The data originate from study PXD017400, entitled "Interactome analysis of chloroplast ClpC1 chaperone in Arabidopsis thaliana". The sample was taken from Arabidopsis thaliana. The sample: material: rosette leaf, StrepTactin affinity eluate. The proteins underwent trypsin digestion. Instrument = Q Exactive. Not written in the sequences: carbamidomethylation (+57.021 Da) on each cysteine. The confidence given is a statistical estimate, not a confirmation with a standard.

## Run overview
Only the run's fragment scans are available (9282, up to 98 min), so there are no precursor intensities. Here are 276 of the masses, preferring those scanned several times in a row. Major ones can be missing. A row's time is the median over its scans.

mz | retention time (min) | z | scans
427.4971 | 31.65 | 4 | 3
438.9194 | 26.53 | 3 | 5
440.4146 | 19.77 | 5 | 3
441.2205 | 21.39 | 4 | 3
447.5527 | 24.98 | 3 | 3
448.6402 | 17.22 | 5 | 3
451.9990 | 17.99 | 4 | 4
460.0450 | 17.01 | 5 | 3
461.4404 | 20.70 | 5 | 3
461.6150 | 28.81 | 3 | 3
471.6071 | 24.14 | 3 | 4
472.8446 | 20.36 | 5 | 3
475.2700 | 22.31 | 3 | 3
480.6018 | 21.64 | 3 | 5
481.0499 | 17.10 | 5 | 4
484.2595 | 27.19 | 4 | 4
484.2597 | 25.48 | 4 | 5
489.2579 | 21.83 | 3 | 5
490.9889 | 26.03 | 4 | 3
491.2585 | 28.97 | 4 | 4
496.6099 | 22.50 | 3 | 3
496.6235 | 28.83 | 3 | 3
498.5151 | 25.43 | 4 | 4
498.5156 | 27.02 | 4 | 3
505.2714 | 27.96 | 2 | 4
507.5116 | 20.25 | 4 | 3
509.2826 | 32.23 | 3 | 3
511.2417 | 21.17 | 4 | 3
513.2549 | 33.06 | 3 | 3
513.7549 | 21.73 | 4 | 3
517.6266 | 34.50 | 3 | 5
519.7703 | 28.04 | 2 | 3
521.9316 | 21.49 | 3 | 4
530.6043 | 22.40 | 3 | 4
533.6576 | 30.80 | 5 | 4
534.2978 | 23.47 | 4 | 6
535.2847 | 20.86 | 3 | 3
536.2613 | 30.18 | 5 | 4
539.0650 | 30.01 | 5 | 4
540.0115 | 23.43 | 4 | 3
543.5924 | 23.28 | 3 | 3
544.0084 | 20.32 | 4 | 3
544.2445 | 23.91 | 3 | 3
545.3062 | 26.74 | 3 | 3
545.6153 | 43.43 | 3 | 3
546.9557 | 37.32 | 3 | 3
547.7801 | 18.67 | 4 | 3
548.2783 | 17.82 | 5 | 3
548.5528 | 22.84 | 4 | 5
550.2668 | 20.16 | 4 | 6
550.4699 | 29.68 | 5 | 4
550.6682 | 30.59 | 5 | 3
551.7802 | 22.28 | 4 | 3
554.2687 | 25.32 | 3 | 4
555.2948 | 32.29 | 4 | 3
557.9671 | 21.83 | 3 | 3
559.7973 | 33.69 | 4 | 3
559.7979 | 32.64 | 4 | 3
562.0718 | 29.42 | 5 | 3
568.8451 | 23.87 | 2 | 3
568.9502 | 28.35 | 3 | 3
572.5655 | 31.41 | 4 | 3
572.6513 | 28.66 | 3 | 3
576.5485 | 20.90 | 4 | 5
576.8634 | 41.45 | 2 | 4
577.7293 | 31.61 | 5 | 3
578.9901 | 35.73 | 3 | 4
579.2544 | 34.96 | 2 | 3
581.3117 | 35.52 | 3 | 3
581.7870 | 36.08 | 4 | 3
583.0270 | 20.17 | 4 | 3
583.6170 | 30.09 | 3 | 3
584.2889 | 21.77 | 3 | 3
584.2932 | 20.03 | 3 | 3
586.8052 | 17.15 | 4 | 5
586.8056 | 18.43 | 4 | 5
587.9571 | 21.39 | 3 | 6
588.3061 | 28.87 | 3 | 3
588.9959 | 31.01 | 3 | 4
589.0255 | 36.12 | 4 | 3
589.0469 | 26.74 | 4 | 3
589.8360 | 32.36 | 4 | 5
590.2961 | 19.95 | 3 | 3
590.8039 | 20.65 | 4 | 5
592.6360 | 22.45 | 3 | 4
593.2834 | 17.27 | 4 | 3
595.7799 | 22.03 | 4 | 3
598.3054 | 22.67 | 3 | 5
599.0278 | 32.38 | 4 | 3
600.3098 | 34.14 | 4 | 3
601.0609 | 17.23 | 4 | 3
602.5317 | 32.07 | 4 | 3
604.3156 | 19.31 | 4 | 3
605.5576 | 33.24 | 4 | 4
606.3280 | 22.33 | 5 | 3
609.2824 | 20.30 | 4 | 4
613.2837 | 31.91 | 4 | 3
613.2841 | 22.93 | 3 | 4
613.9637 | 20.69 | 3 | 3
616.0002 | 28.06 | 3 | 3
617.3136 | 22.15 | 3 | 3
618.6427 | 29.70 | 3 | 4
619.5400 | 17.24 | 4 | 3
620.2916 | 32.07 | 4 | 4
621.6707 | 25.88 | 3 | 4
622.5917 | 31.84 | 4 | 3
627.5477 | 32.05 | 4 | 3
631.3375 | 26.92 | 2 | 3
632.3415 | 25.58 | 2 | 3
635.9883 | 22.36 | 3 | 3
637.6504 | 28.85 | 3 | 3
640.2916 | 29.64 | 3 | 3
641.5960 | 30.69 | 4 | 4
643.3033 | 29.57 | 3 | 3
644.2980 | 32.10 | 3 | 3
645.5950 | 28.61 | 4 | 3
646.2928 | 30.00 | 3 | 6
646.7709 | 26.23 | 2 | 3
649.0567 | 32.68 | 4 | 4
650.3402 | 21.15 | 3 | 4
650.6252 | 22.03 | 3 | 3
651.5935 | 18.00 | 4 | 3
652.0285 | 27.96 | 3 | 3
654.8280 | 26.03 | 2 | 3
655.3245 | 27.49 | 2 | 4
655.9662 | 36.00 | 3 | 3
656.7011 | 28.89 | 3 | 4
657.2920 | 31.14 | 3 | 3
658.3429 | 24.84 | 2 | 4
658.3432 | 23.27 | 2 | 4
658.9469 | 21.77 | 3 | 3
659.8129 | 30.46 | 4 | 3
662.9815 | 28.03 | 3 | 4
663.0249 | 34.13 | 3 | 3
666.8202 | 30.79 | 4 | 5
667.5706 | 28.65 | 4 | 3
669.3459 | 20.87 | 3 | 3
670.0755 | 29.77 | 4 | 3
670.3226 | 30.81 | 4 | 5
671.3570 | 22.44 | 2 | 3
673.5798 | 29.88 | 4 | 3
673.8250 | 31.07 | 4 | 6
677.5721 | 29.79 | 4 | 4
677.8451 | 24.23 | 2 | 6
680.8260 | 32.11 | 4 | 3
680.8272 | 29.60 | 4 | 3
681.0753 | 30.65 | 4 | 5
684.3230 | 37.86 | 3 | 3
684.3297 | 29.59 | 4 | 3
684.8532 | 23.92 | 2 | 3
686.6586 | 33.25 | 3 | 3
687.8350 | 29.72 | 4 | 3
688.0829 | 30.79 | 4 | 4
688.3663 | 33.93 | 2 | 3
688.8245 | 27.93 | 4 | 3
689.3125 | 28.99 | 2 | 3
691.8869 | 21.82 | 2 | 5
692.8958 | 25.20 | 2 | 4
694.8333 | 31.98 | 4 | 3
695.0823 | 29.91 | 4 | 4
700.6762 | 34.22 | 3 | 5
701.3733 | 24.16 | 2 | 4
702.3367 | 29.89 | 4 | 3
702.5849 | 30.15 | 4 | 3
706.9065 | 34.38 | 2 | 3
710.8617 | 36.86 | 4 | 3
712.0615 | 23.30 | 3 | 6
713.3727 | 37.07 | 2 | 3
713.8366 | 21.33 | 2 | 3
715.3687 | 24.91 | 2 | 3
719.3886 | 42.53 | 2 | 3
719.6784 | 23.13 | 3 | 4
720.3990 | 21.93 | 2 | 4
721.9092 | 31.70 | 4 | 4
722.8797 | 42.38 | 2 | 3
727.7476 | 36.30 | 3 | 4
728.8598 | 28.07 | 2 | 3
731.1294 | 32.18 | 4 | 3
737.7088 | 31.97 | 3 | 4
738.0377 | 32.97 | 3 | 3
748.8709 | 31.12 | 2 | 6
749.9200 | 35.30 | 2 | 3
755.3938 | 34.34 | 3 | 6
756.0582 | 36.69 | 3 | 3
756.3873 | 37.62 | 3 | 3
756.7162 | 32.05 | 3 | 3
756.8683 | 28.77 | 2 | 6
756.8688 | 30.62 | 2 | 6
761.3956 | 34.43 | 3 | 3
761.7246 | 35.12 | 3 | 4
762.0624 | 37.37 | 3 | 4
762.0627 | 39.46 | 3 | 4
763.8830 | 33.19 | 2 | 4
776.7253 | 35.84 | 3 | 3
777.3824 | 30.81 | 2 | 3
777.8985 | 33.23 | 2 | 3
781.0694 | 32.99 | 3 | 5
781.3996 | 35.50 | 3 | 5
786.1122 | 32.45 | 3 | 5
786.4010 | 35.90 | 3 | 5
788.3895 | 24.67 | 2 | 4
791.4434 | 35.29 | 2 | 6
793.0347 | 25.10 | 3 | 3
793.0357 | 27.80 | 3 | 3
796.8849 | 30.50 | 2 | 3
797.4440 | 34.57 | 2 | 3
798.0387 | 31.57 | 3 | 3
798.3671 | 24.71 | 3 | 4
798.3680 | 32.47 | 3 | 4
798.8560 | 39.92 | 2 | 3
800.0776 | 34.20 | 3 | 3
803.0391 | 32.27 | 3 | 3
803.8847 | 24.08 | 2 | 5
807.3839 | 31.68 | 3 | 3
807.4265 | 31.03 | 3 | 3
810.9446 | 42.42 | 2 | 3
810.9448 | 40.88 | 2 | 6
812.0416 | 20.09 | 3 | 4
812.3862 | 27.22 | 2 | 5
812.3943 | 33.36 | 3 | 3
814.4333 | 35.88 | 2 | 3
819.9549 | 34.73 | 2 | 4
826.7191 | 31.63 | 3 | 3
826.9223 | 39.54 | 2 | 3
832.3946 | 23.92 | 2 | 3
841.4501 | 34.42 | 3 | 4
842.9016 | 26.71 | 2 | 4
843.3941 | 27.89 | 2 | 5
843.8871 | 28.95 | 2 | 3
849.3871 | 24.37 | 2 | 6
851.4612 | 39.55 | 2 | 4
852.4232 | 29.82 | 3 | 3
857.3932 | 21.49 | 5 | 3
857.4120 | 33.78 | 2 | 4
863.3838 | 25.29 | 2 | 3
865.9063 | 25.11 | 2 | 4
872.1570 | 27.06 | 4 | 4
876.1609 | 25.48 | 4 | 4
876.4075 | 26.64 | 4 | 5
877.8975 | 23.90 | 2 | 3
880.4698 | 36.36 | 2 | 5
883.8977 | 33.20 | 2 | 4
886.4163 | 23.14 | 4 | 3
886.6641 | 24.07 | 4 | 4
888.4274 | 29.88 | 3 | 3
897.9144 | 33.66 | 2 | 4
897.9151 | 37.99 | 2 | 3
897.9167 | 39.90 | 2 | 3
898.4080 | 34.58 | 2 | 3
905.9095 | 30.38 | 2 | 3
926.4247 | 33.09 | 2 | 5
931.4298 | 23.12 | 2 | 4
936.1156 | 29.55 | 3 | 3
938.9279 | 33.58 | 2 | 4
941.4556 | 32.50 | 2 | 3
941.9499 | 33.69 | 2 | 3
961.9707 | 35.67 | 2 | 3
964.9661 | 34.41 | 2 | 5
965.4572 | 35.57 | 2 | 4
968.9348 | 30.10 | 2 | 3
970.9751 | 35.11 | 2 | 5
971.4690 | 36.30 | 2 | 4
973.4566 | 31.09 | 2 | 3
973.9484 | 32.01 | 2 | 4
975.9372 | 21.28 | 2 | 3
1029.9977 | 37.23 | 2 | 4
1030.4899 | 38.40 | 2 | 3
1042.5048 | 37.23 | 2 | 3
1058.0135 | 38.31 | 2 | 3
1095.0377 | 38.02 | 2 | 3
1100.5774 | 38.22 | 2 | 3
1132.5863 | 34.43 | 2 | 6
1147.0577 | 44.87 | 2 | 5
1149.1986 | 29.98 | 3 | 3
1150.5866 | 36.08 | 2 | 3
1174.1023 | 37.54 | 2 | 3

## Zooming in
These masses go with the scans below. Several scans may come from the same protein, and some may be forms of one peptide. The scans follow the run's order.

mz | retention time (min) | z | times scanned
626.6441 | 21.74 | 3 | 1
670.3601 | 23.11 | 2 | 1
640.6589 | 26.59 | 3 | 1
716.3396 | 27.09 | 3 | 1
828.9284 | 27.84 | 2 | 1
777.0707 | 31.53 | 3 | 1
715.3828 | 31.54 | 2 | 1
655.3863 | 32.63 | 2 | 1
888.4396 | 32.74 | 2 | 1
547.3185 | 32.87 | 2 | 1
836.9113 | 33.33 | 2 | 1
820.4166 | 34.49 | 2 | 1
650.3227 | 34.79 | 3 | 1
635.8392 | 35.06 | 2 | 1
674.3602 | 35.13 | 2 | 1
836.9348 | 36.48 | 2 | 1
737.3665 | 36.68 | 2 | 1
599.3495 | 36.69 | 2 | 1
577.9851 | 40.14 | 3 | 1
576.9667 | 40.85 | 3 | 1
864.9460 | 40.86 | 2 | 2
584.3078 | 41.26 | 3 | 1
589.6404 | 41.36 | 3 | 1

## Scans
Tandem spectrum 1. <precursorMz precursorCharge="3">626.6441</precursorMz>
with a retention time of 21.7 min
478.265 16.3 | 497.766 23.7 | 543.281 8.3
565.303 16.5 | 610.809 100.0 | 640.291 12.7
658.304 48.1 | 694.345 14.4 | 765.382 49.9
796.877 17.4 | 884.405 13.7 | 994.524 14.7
Candidates, best first: {"N[Deamidated]GLEKDPETKAESPFSK": "90%"}
Fragment annotation:
  478.27 y4
  497.77 y9(2+)
  543.28 b5
  565.30 y5
  610.81 y11(2+)
  640.29 b6-18
  658.30 b6
  694.35 y6
  765.38 y7
  884.41 b8
  994.52 y9

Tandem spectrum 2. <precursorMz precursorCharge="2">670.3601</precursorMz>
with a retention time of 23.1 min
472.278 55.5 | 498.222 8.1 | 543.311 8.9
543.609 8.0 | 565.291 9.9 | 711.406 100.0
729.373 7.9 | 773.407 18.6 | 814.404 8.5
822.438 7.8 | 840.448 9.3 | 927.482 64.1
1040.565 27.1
Candidates, best first: {"VAELSEPAAPEVK": "99%"}
Fragment annotation:
  472.28 y4
  543.31 y5
  711.41 y7
  822.44 y8-18
  840.45 y8
  927.48 y9
  1040.57 y10

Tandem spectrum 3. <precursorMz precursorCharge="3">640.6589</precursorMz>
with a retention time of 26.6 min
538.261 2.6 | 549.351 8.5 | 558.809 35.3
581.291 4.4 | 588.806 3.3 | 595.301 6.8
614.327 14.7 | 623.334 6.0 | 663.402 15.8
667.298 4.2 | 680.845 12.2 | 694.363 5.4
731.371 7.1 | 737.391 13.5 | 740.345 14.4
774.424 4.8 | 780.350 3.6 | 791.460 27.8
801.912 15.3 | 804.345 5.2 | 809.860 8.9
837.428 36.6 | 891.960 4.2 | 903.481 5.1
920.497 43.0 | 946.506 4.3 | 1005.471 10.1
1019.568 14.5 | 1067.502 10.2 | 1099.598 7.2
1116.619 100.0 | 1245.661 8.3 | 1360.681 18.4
Candidates, best first: {"M[Oxidation]VAELDEPVEQNFVRK": "99%"}
Fragment annotation:
  549.35 y4
  558.81 y9(2+)
  614.33 y10-18(2+)
  623.33 y10(2+)
  663.40 y5
  680.85 y11(2+)
  737.39 y12(2+)
  740.35 b7-64
  774.42 y6-17
  791.46 y6
  801.91 y13(2+)
  804.35 b7
  837.43 y14(2+)
  903.48 y7-17
  920.50 y7
  1019.57 y8
  1099.60 y9-17
  1116.62 y9
  1245.66 y10
  1360.68 y11

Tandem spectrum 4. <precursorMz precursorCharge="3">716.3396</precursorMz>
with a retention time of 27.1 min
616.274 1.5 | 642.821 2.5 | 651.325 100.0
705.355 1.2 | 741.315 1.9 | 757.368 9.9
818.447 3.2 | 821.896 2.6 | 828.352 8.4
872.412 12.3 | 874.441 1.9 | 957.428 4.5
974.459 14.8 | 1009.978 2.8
Candidates, best first: {"QAGFTEPDPRDDLSGTDVAR": "90%"}
Fragment annotation:
  616.27 b6-18
  642.82 y12-17(2+)
  651.33 y12(2+)
  705.36 y7
  757.37 y14(2+)
  818.45 y8
  821.90 y15(2+)
  828.35 b8-18
  872.41 y16(2+)
  974.46 y18(2+)
  1009.98 y19(2+)

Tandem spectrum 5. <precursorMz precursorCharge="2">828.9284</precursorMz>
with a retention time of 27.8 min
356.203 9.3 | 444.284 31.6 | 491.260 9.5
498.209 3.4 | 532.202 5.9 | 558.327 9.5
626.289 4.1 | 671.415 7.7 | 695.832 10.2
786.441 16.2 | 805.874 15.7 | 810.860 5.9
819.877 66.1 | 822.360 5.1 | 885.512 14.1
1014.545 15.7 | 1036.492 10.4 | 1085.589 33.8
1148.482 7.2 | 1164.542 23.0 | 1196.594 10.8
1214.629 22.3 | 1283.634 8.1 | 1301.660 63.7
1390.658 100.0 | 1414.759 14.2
Candidates, best first: {"QNISEAEVDINPSIK": "99%"}
Fragment annotation:
  444.28 y4
  558.33 y5
  626.29 b6-17
  671.42 y6
  786.44 y7
  885.51 y8
  1014.55 y9
  1085.59 y10
  1214.63 y11
  1283.63 y12-18
  1301.66 y12
  1414.76 y13

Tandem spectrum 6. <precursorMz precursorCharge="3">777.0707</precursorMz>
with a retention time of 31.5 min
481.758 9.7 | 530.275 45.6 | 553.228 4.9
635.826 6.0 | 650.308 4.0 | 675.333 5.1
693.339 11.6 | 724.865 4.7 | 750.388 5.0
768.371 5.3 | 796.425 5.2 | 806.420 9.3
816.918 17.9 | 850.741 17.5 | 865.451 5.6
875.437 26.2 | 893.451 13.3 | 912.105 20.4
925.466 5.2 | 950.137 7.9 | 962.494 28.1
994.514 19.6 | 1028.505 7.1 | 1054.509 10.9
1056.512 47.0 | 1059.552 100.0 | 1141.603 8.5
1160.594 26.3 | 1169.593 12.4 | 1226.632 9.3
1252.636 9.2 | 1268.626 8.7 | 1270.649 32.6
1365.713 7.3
Candidates, best first: {"RSYANTISYLTPPAENAGLYK": "90%"}
Fragment annotation:
  481.76 y9(2+)
  530.28 y10(2+)
  635.83 b11(2+)
  675.33 b6-18
  693.34 b6
  806.42 b7
  865.45 y8
  875.44 b8-18
  893.45 b8
  925.47 b17(2+)
  962.49 y9
  1056.51 b9
  1059.55 y10
  1141.60 a10
  1160.59 y11
  1169.59 b10
  1252.64 b11-18
  1270.65 b11

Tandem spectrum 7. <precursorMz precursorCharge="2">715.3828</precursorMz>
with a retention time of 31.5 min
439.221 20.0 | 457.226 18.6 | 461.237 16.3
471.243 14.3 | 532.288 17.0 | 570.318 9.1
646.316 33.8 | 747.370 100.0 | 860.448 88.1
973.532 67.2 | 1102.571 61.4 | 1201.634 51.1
Candidates, best first: {"EVVELLTNAADGAK": "99%"}
Fragment annotation:
  439.22 b4-18
  457.23 b4
  461.24 y5
  570.32 b5
  646.32 y7
  747.37 y8
  860.45 y9
  973.53 y10
  1102.57 y11
  1201.63 y12

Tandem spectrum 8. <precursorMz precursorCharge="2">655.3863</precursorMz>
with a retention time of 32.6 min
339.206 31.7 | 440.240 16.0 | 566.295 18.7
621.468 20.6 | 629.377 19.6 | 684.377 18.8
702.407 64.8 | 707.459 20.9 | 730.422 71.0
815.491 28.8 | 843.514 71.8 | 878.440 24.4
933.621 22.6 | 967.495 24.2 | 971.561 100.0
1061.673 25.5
Candidates, best first: {"AGPLQLTQLVNR": "90%"}
Fragment annotation:
  339.21 b4
  629.38 y5
  730.42 y6
  843.51 y7
  971.56 y8

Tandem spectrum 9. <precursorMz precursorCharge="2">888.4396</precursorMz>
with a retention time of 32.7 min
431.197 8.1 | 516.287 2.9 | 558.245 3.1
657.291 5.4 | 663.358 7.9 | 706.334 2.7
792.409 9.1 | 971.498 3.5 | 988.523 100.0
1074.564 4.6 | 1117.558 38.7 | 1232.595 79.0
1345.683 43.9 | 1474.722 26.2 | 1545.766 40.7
Candidates, best first: {"MVAELDEPVEQNFVR": "99%"}
Fragment annotation:
  431.20 b4
  663.36 y5
  792.41 y6
  971.50 y8-17
  988.52 y8
  1117.56 y9
  1232.60 y10
  1345.68 y11
  1474.72 y12
  1545.77 y13

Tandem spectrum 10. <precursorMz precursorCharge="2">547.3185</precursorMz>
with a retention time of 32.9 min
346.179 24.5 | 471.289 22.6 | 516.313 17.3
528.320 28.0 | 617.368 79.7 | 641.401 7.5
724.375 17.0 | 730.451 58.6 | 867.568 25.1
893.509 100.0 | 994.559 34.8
Candidates, best first: {"VTYITLLDR": "99%"}
Fragment annotation:
  346.18 b3-18
  516.31 y4
  617.37 y5
  730.45 y6
  893.51 y7
  994.56 y8

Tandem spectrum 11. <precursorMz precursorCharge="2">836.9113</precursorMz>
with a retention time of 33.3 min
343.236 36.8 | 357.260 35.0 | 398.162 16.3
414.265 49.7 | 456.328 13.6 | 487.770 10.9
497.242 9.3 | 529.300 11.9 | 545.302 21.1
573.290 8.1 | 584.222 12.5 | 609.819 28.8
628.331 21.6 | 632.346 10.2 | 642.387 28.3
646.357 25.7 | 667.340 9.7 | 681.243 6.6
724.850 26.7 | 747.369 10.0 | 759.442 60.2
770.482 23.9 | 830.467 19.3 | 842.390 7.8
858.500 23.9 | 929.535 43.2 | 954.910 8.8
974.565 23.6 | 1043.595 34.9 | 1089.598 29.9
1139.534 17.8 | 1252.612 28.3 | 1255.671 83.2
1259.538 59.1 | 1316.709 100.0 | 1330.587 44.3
Candidates, best first: {"[Gln->pyro-Glu]-QIDDEDGFKLDAPVK": "99%"}
Fragment annotation:
  343.24 y3
  414.27 y4
  529.30 y5
  545.30 y10(2+)
  584.22 b5
  609.82 y11(2+)
  642.39 y6
  667.34 y12(2+)
  681.24 b6-18
  724.85 y13(2+)
  770.48 y7
  974.57 y9
  1089.60 y10
  1259.54 b11
  1330.59 b12
Apparently also in the isolation window: TSSSIEKNYELPDGQVITIGAER, charge 3, m/z 836.43; its peaks: y6 646.36, y7 759.44, b11 1252.61, y12 1255.67

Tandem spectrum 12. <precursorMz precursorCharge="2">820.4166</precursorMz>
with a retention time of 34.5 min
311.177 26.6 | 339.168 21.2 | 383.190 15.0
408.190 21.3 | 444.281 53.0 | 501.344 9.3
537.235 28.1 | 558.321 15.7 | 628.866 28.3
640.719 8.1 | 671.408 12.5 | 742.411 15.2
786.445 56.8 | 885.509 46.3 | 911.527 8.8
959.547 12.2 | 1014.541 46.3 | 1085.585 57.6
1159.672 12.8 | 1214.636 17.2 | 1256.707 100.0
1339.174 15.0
Relative to scan 5, this peptide measures about 17.02 Da lighter. Shared peaks include that scan's y4, y5, y6, y7, y8, y9, y10 and y11.
Candidates, best first: {"[Gln->pyro-Glu]-QNISEAEVDINPSIK": "99%"}
Fragment annotation:
  311.18 a3
  339.17 b3
  408.19 b4-18
  444.28 y4
  537.24 b5-18
  558.32 y5
  671.41 y6
  786.45 y7
  885.51 y8
  1014.54 y9
  1085.59 y10
  1214.64 y11

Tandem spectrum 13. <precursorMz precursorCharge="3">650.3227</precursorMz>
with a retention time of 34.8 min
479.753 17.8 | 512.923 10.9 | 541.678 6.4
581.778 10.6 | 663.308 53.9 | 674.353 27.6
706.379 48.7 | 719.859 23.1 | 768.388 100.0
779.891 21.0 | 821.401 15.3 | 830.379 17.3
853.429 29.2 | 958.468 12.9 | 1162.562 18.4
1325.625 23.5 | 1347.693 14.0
Candidates, best first: {"EGNLPLYGFHDPESFVK": "90%"}
Fragment annotation:
  581.78 y10(2+)
  663.31 y11(2+)
  706.38 y6
  719.86 y12(2+)
  768.39 y13(2+)
  821.40 y7
  958.47 y8
  1162.56 y10
  1325.63 y11

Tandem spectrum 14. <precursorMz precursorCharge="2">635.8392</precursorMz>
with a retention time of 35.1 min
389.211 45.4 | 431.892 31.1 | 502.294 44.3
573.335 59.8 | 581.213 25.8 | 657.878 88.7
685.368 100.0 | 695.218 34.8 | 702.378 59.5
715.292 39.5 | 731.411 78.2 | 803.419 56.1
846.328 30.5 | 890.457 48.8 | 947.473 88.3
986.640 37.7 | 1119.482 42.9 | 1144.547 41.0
Candidates, best first: {"[Gln->pyro-Glu]-QVLGSTEALVDR": "99%"}
Fragment annotation:
  389.21 y3
  502.29 y4
  573.34 y5
  702.38 y6
  803.42 y7
  890.46 y8
  947.47 y9

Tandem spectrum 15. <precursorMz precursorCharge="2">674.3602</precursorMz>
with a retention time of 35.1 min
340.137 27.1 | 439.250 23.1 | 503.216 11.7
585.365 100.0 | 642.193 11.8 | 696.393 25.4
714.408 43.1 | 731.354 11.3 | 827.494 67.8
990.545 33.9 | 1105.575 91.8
Candidates, best first: {"EIDYLEPLVEK": "99%"}
Fragment annotation:
  503.22 b4-18
  585.37 y5
  696.39 y6-18
  714.41 y6
  827.49 y7
  1105.58 y9

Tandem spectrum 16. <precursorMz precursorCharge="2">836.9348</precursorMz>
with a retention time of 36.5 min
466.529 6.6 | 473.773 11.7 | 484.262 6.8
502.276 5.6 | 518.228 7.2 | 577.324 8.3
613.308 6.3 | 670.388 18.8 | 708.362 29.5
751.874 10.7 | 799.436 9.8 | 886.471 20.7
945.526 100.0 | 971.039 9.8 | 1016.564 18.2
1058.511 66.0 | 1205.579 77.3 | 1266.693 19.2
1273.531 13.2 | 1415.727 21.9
Candidates, best first: {"GISPLFGDSEPDLAVR": "90%"}
Fragment annotation:
  670.39 y6
  708.36 y13(2+)
  751.87 y14(2+)
  799.44 y7
  886.47 y8
  1058.51 y10
  1205.58 y11
  1415.73 y13

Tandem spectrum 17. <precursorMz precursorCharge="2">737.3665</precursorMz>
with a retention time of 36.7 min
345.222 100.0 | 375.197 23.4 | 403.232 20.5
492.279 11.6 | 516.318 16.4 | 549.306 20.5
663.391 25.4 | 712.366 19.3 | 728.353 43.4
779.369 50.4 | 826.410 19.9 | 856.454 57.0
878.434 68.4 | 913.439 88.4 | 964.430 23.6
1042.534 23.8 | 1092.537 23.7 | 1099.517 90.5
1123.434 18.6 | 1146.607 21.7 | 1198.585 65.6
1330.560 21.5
Candidates, best first: {"QFVWSNYGFPTK": "99%"}
Fragment annotation:
  375.20 b3
  492.28 y4
  549.31 y5
  712.37 y6
  728.35 prec-18(2+)
  826.41 y7
  913.44 y8
  964.43 b8-18
  1099.52 y9
  1198.59 y10

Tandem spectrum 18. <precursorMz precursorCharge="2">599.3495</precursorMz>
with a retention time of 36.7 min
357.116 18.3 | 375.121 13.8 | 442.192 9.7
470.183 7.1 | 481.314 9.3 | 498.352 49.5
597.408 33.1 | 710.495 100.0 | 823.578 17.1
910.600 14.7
Candidates, best first: {"DGDSILVPIIR": "90%"}
Fragment annotation:
  375.12 b4
  470.18 b5-18
  481.31 y4-17
  597.41 y5
  710.50 y6
  823.58 y7
  910.60 y8

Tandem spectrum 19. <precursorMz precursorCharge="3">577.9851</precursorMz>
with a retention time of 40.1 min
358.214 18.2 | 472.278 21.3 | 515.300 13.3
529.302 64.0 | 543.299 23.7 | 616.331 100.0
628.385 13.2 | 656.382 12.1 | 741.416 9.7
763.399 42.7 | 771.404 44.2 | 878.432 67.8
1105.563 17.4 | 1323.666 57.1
Candidates, best first: {"VVPIFAGGLDFSGPVEK": "99%"}
Fragment annotation:
  358.21 PIF internal
  472.28 y4
  529.30 y5
  543.30 PIFAGG internal
  616.33 y6
  763.40 y7
  878.43 y8
  1105.56 y11
  1323.67 y13

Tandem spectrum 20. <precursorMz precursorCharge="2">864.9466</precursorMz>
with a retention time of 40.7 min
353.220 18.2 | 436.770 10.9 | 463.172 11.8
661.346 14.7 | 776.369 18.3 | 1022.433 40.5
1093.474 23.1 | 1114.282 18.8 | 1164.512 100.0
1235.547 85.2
Candidates, best first: {"VLPALAAAMDDFQNPR": "90%"}
Fragment annotation:
  353.22 PALA internal
  661.35 y5
  776.37 y6
  1022.43 y8
  1093.47 y9
  1164.51 y10
  1235.55 y11

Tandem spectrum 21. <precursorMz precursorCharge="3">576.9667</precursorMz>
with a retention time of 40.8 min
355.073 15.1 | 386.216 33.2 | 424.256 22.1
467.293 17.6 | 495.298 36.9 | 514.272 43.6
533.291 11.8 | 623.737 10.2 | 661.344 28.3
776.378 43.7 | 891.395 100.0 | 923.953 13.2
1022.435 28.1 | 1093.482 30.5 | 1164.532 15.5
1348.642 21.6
The same neutral mass as scan 20, in a different charge state and at about the same time. The peaks in common include that scan's y5, y6, y8, y9 and y10.
Candidates, best first: {"VLPALAAAMDDFQNPR": "99%"}
Fragment annotation:
  386.22 y3
  424.26 PALAA internal
  495.30 PALAAA internal
  514.27 y4
  661.34 y5
  776.38 y6
  891.40 y7
  1022.44 y8
  1093.48 y9
  1164.53 y10
  1348.64 y12

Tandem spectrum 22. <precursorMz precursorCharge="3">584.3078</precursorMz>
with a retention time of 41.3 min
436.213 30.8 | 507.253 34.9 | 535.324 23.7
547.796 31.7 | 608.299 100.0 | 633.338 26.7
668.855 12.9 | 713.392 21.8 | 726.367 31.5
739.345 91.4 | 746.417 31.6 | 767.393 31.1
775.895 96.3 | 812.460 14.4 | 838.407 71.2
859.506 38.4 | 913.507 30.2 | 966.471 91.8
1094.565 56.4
Candidates, best first: {"SIVDEIKQVMTASSSR": "99%"}
Fragment annotation:
  436.21 y4
  507.25 y5
  547.80 y10(2+)
  608.30 y6
  668.86 y12(2+)
  726.37 y13(2+)
  739.35 y7
  767.39 y14-17(2+)
  775.90 y14(2+)
  838.41 y8
  913.51 b8
  966.47 y9
  1094.57 y10

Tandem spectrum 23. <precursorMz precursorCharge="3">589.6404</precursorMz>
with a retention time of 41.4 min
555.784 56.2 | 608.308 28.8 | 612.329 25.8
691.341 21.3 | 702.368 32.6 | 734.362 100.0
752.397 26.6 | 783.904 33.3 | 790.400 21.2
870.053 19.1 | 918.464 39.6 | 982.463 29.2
Relative to scan 22, the neutral mass is about 16.00 Da heavier. Shared peaks include that scan's y6. Moved by the same mass, divided by the ion's charge: scan 22's y9 to 982.46, y10(2+) to 555.78, y13(2+) to 734.36, y14(2+) to 783.90.
Candidates, best first: {"SIVDEIKQVM[Oxidation]TASSSR": "90%"}
Fragment annotation:
  555.78 y10(2+)
  608.31 y6
  612.33 y11(2+)
  691.34 y7-64
  702.37 y13-64(2+)
  734.36 y13(2+)
  783.90 y14(2+)
  918.46 y9-64
  982.46 y9

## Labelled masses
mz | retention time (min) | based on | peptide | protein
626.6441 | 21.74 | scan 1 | N[Deamidated]GLEKDPETKAESPFSK | TRS120
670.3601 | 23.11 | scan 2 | VAELSEPAAPEVK | MAR-binding filament-like protein (O82329)
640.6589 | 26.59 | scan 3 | M[Oxidation]VAELDEPVEQNFVRK | CHLH
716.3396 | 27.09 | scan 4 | QAGFTEPDPRDDLSGTDVAR | AKHSDH1
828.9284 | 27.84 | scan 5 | QNISEAEVDINPSIK | MMT1
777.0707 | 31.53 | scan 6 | RSYANTISYLTPPAENAGLYK | CHLH
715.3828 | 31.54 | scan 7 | EVVELLTNAADGAK | TRS120
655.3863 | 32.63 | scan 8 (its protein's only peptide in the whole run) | AGPLQLTQLVNR | NLE1 (rests on one peptide)
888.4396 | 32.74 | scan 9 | MVAELDEPVEQNFVR | CHLH
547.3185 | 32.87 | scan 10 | VTYITLLDR | PGR3
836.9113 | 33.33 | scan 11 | [Gln->pyro-Glu]-QIDDEDGFKLDAPVK | AKHSDH1
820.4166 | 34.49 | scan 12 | [Gln->pyro-Glu]-QNISEAEVDINPSIK | MMT1
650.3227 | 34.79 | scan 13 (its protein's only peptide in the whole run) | EGNLPLYGFHDPESFVK | PGD2 (rests on one peptide)
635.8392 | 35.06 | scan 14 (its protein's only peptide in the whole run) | [Gln->pyro-Glu]-QVLGSTEALVDR | RPP2A (rests on one peptide)
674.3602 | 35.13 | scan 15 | EIDYLEPLVEK | PRP39-1
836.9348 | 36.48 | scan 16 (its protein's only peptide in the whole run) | GISPLFGDSEPDLAVR | IMB4 (rests on one peptide)
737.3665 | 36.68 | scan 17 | QFVWSNYGFPTK | MMT1
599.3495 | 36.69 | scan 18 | DGDSILVPIIR | PGR3
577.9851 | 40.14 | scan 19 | VVPIFAGGLDFSGPVEK | CHLH
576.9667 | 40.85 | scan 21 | VLPALAAAMDDFQNPR | Emb2734 (A0A178UQ41)
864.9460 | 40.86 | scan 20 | VLPALAAAMDDFQNPR | Emb2734 (A0A178UQ41)
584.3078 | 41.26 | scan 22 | SIVDEIKQVMTASSSR | Emb2734 (A0A178UQ41)
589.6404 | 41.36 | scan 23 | SIVDEIKQVM[Oxidation]TASSSR | Emb2734 (A0A178UQ41)

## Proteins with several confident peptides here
- Scans 1 and 7: 2 peptides of Trafficking protein particle complex II-specific subunit 120 homolog (TRS120, Q9FY61). These scans cover residues 330-343 and 1046-1062 of its 1186 residues.
- Scans 3, 6, 9 and 19: 4 peptides of Magnesium-chelatase subunit ChlH, chloroplastic (CHLH, Q9FNB0). These scans cover residues 355-371, 714-734 and 1107-1122 of its 1381 residues.
- Scans 4 and 11: 2 peptides of Bifunctional aspartokinase/homoserine dehydrogenase 1, chloroplastic (AKHSDH1, Q9SA18). These scans cover residues 380-394 and 751-770 of its 911 residues.
- Scans 5, 12 and 17: 2 peptides of Methionine S-methyltransferase (MMT1, Q9LTB2). These scans cover residues 721-747 of its 1071 residues.
- Scans 10 and 18: 2 peptides of Pentatricopeptide repeat-containing protein At4g31850, chloroplastic (PGR3, Q9SZ52). These scans cover residues 329-337 and 747-757 of its 1112 residues.
- Scans 20, 21, 22 and 23: 2 peptides of Emb2734 (AXX17_At5g19740, A0A178UQ41). These scans cover residues 462-477 and 811-826 of its 1116 residues.